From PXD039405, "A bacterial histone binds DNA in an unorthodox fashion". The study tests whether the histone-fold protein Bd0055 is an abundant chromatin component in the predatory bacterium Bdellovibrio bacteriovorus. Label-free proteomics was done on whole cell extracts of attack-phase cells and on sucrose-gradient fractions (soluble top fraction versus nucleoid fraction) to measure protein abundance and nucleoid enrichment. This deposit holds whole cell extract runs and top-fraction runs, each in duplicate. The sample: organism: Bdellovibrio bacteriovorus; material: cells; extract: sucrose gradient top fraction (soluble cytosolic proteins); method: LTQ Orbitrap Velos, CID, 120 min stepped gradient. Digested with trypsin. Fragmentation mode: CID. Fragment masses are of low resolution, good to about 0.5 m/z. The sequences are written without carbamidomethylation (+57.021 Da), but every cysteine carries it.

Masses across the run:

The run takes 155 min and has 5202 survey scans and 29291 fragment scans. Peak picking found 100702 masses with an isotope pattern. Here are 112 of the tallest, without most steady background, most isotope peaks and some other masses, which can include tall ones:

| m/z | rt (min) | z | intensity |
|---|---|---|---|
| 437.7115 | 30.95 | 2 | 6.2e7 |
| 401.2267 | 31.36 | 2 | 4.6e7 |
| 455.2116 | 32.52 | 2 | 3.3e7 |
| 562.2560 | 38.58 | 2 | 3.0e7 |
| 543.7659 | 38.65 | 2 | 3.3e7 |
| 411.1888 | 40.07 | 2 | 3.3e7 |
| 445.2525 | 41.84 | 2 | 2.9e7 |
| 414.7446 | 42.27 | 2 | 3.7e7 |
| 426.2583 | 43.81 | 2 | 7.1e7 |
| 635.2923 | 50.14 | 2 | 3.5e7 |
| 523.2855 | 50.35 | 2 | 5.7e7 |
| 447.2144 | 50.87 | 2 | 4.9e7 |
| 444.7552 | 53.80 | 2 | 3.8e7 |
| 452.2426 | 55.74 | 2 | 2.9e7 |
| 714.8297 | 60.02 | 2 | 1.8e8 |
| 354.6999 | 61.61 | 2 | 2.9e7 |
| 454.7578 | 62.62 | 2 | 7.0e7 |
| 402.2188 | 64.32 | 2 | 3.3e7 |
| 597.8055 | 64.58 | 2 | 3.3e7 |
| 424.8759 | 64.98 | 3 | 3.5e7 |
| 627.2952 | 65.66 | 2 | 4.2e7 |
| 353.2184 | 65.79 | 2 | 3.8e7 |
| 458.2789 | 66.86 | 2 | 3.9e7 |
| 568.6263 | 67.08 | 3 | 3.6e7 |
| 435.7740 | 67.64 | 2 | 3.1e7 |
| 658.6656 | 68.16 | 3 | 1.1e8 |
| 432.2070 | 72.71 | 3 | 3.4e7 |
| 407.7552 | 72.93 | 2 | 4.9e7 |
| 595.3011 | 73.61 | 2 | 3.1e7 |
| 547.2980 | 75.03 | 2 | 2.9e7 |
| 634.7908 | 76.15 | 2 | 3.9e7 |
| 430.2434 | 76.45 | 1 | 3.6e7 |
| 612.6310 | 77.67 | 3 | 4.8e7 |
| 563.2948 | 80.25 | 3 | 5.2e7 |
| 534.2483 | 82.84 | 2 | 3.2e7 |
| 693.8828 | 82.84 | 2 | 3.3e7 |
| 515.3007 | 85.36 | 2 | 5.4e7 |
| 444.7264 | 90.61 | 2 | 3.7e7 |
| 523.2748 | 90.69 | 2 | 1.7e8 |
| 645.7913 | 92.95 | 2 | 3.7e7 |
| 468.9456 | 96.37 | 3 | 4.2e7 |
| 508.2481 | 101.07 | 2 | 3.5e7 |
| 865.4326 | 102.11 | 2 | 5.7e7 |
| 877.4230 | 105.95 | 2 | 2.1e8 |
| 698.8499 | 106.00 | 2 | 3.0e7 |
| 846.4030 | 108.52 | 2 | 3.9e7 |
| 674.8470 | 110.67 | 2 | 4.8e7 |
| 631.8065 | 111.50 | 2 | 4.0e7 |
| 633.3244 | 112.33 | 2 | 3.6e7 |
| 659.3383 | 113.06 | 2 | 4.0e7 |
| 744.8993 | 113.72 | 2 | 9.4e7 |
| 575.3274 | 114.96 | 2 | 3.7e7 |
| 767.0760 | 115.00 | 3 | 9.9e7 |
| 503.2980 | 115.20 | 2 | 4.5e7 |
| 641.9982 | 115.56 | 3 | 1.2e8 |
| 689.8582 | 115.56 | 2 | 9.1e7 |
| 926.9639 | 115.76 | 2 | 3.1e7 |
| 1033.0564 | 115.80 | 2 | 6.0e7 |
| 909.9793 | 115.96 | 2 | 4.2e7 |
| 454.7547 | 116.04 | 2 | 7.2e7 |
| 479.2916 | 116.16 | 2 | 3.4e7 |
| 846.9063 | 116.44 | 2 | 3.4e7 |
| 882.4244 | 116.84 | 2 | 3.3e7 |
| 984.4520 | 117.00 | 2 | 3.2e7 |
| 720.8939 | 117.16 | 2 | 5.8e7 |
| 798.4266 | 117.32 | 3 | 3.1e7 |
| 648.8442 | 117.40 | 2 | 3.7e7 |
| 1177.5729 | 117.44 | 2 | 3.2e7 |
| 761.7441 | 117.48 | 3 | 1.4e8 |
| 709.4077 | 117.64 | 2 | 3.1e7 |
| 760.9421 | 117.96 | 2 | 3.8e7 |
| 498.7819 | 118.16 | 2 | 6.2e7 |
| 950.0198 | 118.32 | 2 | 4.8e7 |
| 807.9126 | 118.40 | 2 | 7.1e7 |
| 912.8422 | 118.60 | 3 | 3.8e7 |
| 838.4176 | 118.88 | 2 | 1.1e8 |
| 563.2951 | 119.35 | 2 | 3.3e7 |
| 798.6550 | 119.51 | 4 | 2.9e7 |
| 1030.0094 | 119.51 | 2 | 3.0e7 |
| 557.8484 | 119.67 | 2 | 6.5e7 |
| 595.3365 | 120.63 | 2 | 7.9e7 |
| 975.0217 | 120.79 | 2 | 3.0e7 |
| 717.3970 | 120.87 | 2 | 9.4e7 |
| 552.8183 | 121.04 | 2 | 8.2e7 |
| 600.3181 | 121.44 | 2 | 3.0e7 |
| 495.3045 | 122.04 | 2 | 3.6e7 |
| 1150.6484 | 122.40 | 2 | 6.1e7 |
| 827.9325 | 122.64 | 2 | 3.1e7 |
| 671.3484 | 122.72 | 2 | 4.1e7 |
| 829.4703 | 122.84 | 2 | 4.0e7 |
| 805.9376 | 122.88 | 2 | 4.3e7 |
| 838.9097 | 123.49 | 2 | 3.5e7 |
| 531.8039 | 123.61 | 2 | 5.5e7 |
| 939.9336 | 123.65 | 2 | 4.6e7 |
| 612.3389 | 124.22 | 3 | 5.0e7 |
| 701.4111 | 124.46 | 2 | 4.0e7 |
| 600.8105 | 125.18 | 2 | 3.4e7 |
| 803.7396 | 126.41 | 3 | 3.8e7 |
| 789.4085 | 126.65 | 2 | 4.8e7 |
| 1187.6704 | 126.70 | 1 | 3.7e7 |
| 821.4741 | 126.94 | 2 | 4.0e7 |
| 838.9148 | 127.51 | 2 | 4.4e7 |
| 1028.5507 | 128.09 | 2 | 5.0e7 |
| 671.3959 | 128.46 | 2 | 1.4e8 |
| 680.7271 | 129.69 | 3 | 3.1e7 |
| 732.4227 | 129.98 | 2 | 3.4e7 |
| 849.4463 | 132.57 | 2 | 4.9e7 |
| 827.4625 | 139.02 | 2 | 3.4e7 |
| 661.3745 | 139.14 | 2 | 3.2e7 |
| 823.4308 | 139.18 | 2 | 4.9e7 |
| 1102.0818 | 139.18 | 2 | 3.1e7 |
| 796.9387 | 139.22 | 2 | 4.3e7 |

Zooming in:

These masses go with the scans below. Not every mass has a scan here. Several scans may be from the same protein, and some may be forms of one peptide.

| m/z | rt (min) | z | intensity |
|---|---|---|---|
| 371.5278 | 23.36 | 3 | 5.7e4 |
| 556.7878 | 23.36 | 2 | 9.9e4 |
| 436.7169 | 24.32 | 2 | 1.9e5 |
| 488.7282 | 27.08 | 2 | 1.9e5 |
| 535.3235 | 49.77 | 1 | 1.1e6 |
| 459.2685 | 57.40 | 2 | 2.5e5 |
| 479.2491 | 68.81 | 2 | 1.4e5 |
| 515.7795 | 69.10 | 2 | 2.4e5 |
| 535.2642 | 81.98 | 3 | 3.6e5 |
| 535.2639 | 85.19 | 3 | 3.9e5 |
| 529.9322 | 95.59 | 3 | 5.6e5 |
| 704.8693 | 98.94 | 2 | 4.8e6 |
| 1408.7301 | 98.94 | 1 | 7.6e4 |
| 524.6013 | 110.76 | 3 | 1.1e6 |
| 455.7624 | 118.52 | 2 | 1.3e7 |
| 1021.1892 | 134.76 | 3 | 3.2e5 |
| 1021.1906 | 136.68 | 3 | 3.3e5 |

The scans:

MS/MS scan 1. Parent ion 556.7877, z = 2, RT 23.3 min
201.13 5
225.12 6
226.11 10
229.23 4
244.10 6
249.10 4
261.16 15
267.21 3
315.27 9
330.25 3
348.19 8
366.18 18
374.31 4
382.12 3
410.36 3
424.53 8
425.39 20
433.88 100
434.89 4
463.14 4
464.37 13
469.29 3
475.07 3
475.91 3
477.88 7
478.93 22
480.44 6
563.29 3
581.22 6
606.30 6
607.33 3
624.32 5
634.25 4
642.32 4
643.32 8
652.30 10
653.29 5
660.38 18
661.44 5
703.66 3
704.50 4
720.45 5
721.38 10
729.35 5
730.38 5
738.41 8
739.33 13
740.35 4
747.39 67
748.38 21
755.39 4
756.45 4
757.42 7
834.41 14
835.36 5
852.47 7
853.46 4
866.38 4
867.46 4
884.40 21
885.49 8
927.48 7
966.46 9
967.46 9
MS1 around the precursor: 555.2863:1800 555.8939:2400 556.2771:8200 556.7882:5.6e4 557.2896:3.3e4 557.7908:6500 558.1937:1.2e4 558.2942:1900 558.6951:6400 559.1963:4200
Fragment matches: y2 = 261.16 | y6 = 660.38 | y7 = 747.39 | y8 = 884.40 | b2 = 229.23 | b3 = 366.18 | b5 = 581.22 | b6 = 652.30 | b7 = 739.33 | b8 = 852.47 | b9 = 966.46 | y2-NH3 = 244.10 | y6-H2O = 642.32 | y6-NH3 = 643.32 | y7-H2O = 729.35 | y8-H2O = 866.38 | y8-NH3 = 867.46 | y8-H2O(2+) = 433.88 | b3-H2O = 348.19 | b5-H2O = 563.29 | b6-H2O = 634.25 | b7-H2O = 721.38 | b8-H2O = 834.41 | a2 = 201.13 | a6 = 624.32 | b6 isotope = 653.29 | y6 isotope = 661.44 | b7 isotope = 740.35 | y7 isotope = 748.38 | b8 isotope = 853.46 | y8 isotope = 885.49
Candidates, best first:
- VEHSQASINK [0.99]
Source protein: Uncharacterized FAD-dependent dehydrogenase (Bd1860, Q6MLZ3)

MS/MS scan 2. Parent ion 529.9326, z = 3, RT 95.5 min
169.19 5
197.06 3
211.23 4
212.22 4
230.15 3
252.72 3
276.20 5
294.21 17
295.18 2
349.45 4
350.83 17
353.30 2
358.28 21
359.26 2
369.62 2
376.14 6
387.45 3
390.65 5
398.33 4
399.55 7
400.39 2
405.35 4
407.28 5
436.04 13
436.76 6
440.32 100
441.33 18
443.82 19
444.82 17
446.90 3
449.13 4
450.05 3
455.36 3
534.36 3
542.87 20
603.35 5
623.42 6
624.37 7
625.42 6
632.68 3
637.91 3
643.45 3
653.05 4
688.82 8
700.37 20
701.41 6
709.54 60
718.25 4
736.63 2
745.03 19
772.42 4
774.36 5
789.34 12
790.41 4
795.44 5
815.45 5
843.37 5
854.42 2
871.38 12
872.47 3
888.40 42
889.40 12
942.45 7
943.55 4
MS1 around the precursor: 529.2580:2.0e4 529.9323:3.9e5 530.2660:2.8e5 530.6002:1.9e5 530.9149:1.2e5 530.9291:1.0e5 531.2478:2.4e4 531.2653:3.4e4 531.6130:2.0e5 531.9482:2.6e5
Fragment matches: y2 = 294.21 | y3 = 407.28 | y5 = 603.35 | y6 = 700.37 | y6(2+) = 350.83 | y12(2+) = 709.54 | y13(2+) = 745.03 | b6 = 643.45 | b7 = 774.36 | b8 = 888.40 | b10(2+) = 542.87 | b8-NH3 = 871.38 | y6 isotope = 701.41 | b8-NH3 isotope = 872.47 | b8 isotope = 889.40
Candidates, best first:
- VAGMHFMNPVPLM(+15.99)K [0.99]
Source protein: 3-hydroxybutyryl-CoA dehydrogenase (Bd1850, Q6MM00)

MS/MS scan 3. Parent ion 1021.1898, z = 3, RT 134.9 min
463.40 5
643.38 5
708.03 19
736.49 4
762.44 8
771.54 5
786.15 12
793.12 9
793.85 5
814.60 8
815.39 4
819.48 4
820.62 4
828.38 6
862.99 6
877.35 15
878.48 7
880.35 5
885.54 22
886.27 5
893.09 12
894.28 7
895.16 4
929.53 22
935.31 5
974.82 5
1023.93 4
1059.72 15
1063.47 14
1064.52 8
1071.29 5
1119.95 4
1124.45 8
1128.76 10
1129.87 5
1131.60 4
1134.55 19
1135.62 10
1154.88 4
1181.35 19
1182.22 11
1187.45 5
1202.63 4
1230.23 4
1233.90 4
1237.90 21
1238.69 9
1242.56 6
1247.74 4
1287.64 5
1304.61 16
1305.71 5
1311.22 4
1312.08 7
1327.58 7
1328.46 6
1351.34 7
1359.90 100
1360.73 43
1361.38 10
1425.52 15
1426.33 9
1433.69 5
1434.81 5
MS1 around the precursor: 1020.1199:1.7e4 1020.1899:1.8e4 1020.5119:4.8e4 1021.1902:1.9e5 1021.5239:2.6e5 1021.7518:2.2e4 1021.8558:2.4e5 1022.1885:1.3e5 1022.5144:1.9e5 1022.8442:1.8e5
Fragment matches: y7 = 762.44 | y8 = 877.35 | y10 = 1063.47 | y11 = 1134.55 | y13 = 1304.61 | y14 = 1433.69 | y15(2+) = 786.15 | y17(2+) = 893.09 | y19(2+) = 1023.93 | y20(2+) = 1059.72 | y22(2+) = 1181.35 | y23(2+) = 1237.90 | y13-NH3 = 1287.64 | y10 isotope = 1064.52 | y11 isotope = 1135.62 | y13 isotope = 1305.71 | y14 isotope = 1434.81
Candidates, best first:
- ILMPMINEAVYTLHEGIASVDAIDNAMK with an M+2 precursor [0.95]
Source protein: a variant or close relative of 3-hydroxybutyryl-CoA dehydrogenase (Bd1850, Q6MM00)

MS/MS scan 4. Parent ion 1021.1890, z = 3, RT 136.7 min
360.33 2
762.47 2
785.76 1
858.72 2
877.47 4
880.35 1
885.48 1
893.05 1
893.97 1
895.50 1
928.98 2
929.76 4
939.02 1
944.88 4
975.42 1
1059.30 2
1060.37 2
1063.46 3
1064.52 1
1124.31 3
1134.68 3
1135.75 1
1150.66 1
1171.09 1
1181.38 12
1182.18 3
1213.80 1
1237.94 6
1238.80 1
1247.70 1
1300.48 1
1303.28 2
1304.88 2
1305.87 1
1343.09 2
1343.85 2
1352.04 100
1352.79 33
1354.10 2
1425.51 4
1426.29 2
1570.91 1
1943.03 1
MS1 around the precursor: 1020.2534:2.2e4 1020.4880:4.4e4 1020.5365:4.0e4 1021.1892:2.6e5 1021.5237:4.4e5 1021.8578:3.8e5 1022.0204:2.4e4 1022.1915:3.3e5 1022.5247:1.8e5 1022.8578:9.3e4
Fragment matches: y8 = 877.47 | y10 = 1063.46 | y11 = 1134.68 | y13 = 1304.88 | y15 = 1570.91 | y21(2+) = 1124.31 | y22(2+) = 1181.38 | y23(2+) = 1237.94 | y24(2+) = 1303.28 | y25(2+) = 1352.04 | y10 isotope = 1064.52 | y11 isotope = 1135.75 | y13 isotope = 1305.87
Candidates, best first:
- ILMPMINEAVYTLHEGIASVDAIDNAMK with an M+2 precursor [0.85]
- ILMPMIN(+0.98)EAVYTLHEGIASVDAIDNAMK with an M+1 precursor [0.15]
Either deamidation, or the instrument picked a heavier isotope.
Source protein: a variant or close relative of 3-hydroxybutyryl-CoA dehydrogenase (Bd1850, Q6MM00)

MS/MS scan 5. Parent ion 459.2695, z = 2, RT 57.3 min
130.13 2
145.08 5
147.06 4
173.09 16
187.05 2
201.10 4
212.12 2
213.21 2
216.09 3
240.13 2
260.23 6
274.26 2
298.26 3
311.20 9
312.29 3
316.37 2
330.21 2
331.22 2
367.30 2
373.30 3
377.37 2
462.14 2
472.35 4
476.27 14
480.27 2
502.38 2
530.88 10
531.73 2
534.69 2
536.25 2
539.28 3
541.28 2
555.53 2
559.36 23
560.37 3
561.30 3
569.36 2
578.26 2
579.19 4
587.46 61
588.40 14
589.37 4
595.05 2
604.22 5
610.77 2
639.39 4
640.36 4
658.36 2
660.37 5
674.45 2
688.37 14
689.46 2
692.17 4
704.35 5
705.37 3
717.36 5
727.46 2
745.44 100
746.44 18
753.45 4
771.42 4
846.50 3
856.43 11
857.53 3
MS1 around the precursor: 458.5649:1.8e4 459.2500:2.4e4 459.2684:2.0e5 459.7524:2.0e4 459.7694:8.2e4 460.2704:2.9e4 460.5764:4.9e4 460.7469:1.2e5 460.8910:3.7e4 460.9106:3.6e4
Fragment matches: y1 = 147.06 | y2 = 260.23 | y4 = 472.35 | y5 = 559.36 | y6 = 688.37 | y7 = 745.44 | y7(2+) = 373.30 | y8 = 846.50 | b2 = 173.09 | b7 = 658.36 | b8 = 771.42 | y7-H2O = 727.46 | b3-H2O = 212.12 | b7-H2O = 640.36 | b8-H2O = 753.45 | a2 = 145.08 | y5 isotope = 560.37 | y6 isotope = 689.46 | y7 isotope = 746.44
Candidates, best first:
- ATGESIVLK [0.99]
Source protein: ABC-type transporter (Bd2207, Q6ML16)

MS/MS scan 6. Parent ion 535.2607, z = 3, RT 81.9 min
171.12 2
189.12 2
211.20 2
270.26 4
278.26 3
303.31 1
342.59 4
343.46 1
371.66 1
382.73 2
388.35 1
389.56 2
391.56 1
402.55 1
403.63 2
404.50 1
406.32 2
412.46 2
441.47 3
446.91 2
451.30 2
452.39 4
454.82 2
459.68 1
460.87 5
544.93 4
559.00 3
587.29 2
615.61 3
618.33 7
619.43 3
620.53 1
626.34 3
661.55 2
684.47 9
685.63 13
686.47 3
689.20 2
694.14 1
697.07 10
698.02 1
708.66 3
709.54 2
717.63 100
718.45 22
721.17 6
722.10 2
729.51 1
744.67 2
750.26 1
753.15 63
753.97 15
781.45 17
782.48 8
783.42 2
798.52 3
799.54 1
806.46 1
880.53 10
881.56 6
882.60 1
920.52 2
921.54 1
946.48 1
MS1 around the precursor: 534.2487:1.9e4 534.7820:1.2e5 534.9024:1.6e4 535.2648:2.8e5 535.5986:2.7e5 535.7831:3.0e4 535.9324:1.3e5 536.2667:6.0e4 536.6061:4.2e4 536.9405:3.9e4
Fragment matches: y2 = 278.26 | y6 = 684.47 | y7 = 798.52 | y10(2+) = 615.61 | y12(2+) = 717.63 | y13(2+) = 753.15 | b2 = 171.12 | b7(2+) = 403.63 | b8(2+) = 460.87 | b10(2+) = 559.00 | y7-NH3 = 781.45 | y7-NH3 isotope = 782.48 | y7 isotope = 799.54
Candidates, best first:
- VAGM(+15.99)HFM(+15.99)NPVPLMK [0.90]
Source protein: 3-hydroxybutyryl-CoA dehydrogenase (Bd1850, Q6MM00)

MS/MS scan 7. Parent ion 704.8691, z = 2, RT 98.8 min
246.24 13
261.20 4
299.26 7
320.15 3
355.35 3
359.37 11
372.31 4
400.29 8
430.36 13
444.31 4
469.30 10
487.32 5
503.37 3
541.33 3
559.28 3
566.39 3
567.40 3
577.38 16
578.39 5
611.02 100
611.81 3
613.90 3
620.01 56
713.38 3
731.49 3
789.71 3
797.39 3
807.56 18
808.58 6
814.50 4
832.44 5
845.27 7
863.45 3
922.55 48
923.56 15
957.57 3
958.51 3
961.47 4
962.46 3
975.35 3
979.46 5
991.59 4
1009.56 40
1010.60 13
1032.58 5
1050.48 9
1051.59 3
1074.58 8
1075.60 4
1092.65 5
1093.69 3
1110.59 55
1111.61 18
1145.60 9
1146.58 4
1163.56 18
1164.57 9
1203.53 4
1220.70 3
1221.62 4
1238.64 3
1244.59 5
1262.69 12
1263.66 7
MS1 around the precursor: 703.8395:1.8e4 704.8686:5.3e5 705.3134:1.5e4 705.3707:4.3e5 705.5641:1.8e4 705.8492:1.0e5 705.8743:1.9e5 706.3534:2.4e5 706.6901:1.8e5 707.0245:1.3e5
Fragment matches: y2 = 246.24 | y3 = 359.37 | y4 = 430.36 | y5 = 577.38 | y7 = 807.56 | y8 = 922.55 | y9 = 1009.56 | y10 = 1110.59 | y11 = 1238.64 | y11(2+) = 620.01 | b3 = 299.26 | b4 = 400.29 | b5 = 487.32 | b7 = 731.49 | b8 = 832.44 | b9 = 979.46 | b10 = 1050.48 | b11 = 1163.56 | b12 = 1262.69 | y9-H2O = 991.59 | y10-H2O = 1092.65 | y11-H2O = 1220.70 | y11-NH3 = 1221.62 | y11-H2O(2+) = 611.02 | b5-H2O = 469.30 | b7-H2O = 713.38 | b8-H2O = 814.50 | b9-H2O = 961.47 | b10-H2O = 1032.58 | b11-H2O = 1145.60 | b12-H2O = 1244.59 | a4 = 372.31 | y5 isotope = 578.39 | y7 isotope = 808.58 | y8 isotope = 923.56 | y9 isotope = 1010.60 | b10 isotope = 1051.59 | y10 isotope = 1111.61 | b11 isotope = 1164.57 | b12 isotope = 1263.66
Candidates, best first:
- GLQTSDETFAIVK [0.99]
Source protein: 3-hydroxybutyryl-CoA dehydrogenase (Bd1850, Q6MM00)

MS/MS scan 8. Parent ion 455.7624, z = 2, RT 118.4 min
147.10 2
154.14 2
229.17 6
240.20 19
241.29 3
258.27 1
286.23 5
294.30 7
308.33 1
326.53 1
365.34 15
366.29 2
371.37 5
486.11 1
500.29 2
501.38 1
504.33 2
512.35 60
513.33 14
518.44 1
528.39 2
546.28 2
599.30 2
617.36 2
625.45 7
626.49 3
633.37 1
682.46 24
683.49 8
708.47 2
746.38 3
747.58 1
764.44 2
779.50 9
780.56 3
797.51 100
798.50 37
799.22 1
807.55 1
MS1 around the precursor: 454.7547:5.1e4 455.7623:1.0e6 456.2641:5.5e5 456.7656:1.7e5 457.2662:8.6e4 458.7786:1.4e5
Fragment matches: nothing assigned
Candidates, best first: no confident match

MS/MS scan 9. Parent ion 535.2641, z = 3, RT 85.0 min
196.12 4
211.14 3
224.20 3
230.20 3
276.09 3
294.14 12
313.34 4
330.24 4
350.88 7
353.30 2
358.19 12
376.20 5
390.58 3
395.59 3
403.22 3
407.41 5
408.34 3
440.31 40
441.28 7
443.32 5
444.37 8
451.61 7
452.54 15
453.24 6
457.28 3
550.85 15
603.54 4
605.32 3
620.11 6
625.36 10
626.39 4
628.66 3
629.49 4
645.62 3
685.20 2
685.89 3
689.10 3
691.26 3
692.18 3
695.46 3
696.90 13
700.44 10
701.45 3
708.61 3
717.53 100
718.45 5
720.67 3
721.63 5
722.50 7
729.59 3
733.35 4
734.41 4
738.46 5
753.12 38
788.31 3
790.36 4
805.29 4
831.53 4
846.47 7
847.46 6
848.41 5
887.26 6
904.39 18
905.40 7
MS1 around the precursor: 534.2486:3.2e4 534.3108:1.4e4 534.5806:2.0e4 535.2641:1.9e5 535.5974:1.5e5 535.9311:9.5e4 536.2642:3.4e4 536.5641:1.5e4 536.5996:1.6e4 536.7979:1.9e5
Compared with scan 2, this peptide measures about 15.99 Da heavier. Shared peaks include that scan's y2 and y6. Moved by the same mass, divided by the ion's charge: scan 2's b7 to 790.36, b8 to 904.39, b10(2+) to 550.85, y12(2+) to 717.53, y13(2+) to 753.12.
Fragment matches: y2 = 294.14 | y6 = 700.44 | y12(2+) = 717.53 | y13(2+) = 753.12 | b7 = 790.36 | b8 = 904.39 | b8(2+) = 452.54 | b10(2+) = 550.85 | b4-NH3 = 358.19 | y6 isotope = 701.45 | b8 isotope = 905.40
Candidates, best first:
- VAGM(+15.99)HFMNPVPLM(+15.99)K [0.65]
- VAGMHFM(+15.99)NPVPLM(+15.99)K [0.35]
Positional isomers that this scan does not fully resolve.
Source protein: 3-hydroxybutyryl-CoA dehydrogenase (Bd1850, Q6MM00)

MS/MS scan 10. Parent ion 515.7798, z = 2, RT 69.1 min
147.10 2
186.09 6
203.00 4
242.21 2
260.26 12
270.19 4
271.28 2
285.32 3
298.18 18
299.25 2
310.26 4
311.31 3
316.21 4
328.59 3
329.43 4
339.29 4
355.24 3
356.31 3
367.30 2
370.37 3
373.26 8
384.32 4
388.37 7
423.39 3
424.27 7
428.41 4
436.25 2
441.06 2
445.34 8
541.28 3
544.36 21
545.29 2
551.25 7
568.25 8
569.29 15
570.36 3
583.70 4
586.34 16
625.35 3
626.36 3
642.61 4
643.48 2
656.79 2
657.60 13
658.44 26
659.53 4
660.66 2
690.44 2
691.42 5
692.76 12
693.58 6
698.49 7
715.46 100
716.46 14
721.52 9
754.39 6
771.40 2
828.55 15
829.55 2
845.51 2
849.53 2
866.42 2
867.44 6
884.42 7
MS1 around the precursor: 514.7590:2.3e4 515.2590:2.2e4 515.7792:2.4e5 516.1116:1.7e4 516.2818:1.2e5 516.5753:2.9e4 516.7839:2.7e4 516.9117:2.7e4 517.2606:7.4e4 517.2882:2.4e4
Fragment matches: y1 = 147.10 | y2 = 260.26 | y3 = 388.37 | y4 = 445.34 | y5 = 544.36 | y6 = 658.44 | y7 = 715.46 | y8 = 828.55 | b3 = 316.21 | b4 = 373.26 | b6 = 586.34 | b8 = 771.40 | b9 = 884.42 | y2-H2O = 242.21 | y3-H2O = 370.37 | y7-NH3 = 698.49 | b3-H2O = 298.18 | b4-H2O = 355.24 | b6-H2O = 568.25 | b6-NH3 = 569.29 | b7-H2O = 625.35 | b7-NH3 = 626.36 | b8-NH3 = 754.39 | b9-H2O = 866.42 | b9-NH3 = 867.44 | y5 isotope = 545.29 | b6-NH3 isotope = 570.36 | y6 isotope = 659.53 | y7 isotope = 716.46 | y8 isotope = 829.55
Candidates, best first:
- DSLGNVGQIK [0.99]
Source protein: Putative Pirin-related protein (Bd3227, Q6MID5)

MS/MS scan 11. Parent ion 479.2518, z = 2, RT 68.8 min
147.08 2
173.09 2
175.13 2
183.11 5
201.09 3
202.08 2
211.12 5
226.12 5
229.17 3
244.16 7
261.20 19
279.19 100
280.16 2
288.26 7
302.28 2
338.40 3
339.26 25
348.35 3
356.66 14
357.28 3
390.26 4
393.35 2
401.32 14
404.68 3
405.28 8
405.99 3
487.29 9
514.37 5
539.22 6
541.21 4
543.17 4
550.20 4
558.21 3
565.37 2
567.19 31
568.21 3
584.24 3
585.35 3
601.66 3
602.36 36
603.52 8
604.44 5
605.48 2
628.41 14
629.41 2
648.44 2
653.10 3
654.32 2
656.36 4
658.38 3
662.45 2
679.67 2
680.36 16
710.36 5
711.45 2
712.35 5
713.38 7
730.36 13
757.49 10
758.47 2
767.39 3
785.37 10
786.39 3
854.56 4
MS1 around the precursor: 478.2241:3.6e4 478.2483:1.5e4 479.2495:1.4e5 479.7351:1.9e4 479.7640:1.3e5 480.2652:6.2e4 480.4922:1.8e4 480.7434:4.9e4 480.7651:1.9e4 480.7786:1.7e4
Fragment matches: nothing assigned
Candidates, best first: none found

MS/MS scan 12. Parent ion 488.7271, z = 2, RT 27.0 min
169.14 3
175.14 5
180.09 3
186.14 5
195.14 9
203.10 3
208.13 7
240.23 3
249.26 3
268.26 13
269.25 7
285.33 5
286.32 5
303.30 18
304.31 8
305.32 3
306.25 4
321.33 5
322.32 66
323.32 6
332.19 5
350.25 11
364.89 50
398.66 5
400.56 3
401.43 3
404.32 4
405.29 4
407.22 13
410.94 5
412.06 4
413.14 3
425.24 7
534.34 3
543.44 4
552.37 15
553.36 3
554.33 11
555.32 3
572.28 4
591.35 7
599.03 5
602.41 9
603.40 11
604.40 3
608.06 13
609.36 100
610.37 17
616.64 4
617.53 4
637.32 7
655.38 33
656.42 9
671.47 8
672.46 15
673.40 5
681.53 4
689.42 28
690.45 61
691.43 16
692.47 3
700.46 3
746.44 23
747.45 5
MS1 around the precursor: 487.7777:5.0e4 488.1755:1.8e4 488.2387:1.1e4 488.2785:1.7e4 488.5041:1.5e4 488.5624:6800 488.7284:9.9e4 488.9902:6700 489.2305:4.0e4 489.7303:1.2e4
Fragment matches: y1 = 175.14 | y2 = 322.32 | y4 = 552.37 | y5 = 609.36 | y6 = 746.44 | b4 = 425.24 | b6 = 655.38 | y4-H2O = 534.34 | y5-H2O = 591.35 | y6-H2O(2+) = 364.89 | b3-H2O = 350.25 | b4-H2O = 407.22 | b6-H2O = 637.32 | a2 = 203.10 | y4 isotope = 553.36 | y5 isotope = 610.37 | b6 isotope = 656.42 | y6 isotope = 747.45
Candidates, best first:
- TEHGTEFR [0.98]
Source protein: Uncharacterized FAD-dependent dehydrogenase (Bd1860, Q6MLZ3)

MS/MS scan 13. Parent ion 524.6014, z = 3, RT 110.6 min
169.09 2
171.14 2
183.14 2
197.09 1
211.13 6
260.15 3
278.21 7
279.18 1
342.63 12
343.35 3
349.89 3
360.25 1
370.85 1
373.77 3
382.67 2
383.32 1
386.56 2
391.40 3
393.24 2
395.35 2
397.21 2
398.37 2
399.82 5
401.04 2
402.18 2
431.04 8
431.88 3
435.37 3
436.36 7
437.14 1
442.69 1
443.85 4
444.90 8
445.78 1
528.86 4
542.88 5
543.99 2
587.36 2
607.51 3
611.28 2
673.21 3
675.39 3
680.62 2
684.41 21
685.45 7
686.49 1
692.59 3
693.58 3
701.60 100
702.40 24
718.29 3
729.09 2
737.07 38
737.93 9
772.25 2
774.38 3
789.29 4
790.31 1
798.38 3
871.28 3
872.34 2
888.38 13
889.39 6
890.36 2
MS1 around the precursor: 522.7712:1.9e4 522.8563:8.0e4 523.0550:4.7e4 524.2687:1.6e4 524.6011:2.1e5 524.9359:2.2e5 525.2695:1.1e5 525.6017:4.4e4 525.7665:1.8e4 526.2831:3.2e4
Relative to scan 2, the neutral mass is about 15.99 Da lighter. Shared peaks include scan 2's b7, b8 and b10(2+). Shifted by that mass, divided by the ion's charge: scan 2's y2 to 278.21, y6 to 684.41, y6(2+) to 342.63, y12(2+) to 701.60, y13(2+) to 737.07.
Fragment matches: y2 = 278.21 | y6 = 684.41 | y6(2+) = 342.63 | y7 = 798.38 | y7(2+) = 399.82 | y10(2+) = 607.51 | y12(2+) = 701.60 | y13(2+) = 737.07 | b7 = 774.38 | b8 = 888.38 | b8(2+) = 444.90 | b10(2+) = 542.88 | y2-H2O = 260.15 | y6 isotope = 685.45 | b8 isotope = 889.39
Candidates, best first:
- VAGMHFMNPVPLMK [0.99]
Source protein: 3-hydroxybutyryl-CoA dehydrogenase (Bd1850, Q6MM00)

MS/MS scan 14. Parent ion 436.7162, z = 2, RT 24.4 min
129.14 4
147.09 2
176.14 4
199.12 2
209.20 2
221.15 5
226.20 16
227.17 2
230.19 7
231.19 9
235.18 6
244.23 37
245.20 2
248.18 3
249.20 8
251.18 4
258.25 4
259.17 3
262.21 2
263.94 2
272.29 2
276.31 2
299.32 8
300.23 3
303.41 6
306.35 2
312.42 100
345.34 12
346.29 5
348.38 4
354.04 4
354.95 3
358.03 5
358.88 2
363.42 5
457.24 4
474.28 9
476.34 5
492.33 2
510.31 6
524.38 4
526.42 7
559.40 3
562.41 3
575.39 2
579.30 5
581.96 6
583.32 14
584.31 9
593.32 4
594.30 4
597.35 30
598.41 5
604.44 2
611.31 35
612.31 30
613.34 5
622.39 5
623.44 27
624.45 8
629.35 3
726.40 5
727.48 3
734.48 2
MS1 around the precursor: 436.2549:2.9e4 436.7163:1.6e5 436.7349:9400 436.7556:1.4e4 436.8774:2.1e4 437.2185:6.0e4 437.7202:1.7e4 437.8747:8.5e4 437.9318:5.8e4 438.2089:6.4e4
Fragment matches: y1 = 147.09 | y2 = 244.23 | y4 = 510.31 | y5 = 597.35 | b2 = 276.31 | b5 = 629.35 | y1-H2O = 129.14 | y2-H2O = 226.20 | y5-H2O = 579.30 | b2-H2O = 258.25 | b3-H2O = 345.34 | b4-H2O = 474.28 | b5-H2O = 611.31 | a2 = 248.18 | y5 isotope = 598.41
Candidates, best first:
- QFSEHPK [0.70]
Source protein: Uncharacterized FAD-dependent dehydrogenase (Bd1860, Q6MLZ3), if the peptide is right

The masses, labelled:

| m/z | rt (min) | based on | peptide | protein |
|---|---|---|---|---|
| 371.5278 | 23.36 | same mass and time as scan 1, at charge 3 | VEHSQASINK | Uncharacterized FAD-dependent dehydrogenase (Q6MLZ3) |
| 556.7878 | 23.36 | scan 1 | VEHSQASINK | Uncharacterized FAD-dependent dehydrogenase (Q6MLZ3) |
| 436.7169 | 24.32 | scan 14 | QFSEHPK (uncertain) | Uncharacterized FAD-dependent dehydrogenase (Q6MLZ3), if the peptide is right |
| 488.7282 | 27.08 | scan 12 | TEHGTEFR | Uncharacterized FAD-dependent dehydrogenase (Q6MLZ3) |
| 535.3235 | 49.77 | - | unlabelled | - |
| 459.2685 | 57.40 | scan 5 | ATGESIVLK | ABC-type transporter (Q6ML16) |
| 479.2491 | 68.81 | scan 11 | unlabelled | - |
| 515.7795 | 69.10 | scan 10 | DSLGNVGQIK | Putative Pirin-related protein (Q6MID5) |
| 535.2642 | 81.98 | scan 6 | VAGM(+15.99)HFM(+15.99)NPVPLMK | 3-hydroxybutyryl-CoA dehydrogenase (Q6MM00) |
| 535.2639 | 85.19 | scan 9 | VAGM(+15.99)HFMNPVPLM(+15.99)K (site uncertain) | 3-hydroxybutyryl-CoA dehydrogenase (Q6MM00) |
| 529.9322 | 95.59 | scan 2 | VAGMHFMNPVPLM(+15.99)K | 3-hydroxybutyryl-CoA dehydrogenase (Q6MM00) |
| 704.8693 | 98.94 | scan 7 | GLQTSDETFAIVK | 3-hydroxybutyryl-CoA dehydrogenase (Q6MM00) |
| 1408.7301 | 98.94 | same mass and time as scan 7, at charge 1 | GLQTSDETFAIVK | 3-hydroxybutyryl-CoA dehydrogenase (Q6MM00) |
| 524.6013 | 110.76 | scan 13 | VAGMHFMNPVPLMK | 3-hydroxybutyryl-CoA dehydrogenase (Q6MM00) |
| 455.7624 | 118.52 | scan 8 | unlabelled | - |
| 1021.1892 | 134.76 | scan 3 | ILMPMINEAVYTLHEGIASVDAIDNAMK with an M+2 precursor | a variant or close relative of 3-hydroxybutyryl-CoA dehydrogenase (Q6MM00) |
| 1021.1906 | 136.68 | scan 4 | ILMPMINEAVYTLHEGIASVDAIDNAMK with an M+2 precursor | a variant or close relative of 3-hydroxybutyryl-CoA dehydrogenase (Q6MM00) |

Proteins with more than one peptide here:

- Scans 1 and 12: 2 peptides of Uncharacterized FAD-dependent dehydrogenase (Bd1860, Q6MLZ3). These scans cover residues 223-230 and 267-276 of its 514 residues. Scan 14 may belong here too.
- Scans 2, 3, 4, 6, 7, 9 and 13: 3 peptides of 3-hydroxybutyryl-CoA dehydrogenase (Bd1850, Q6MM00) or of its close relatives.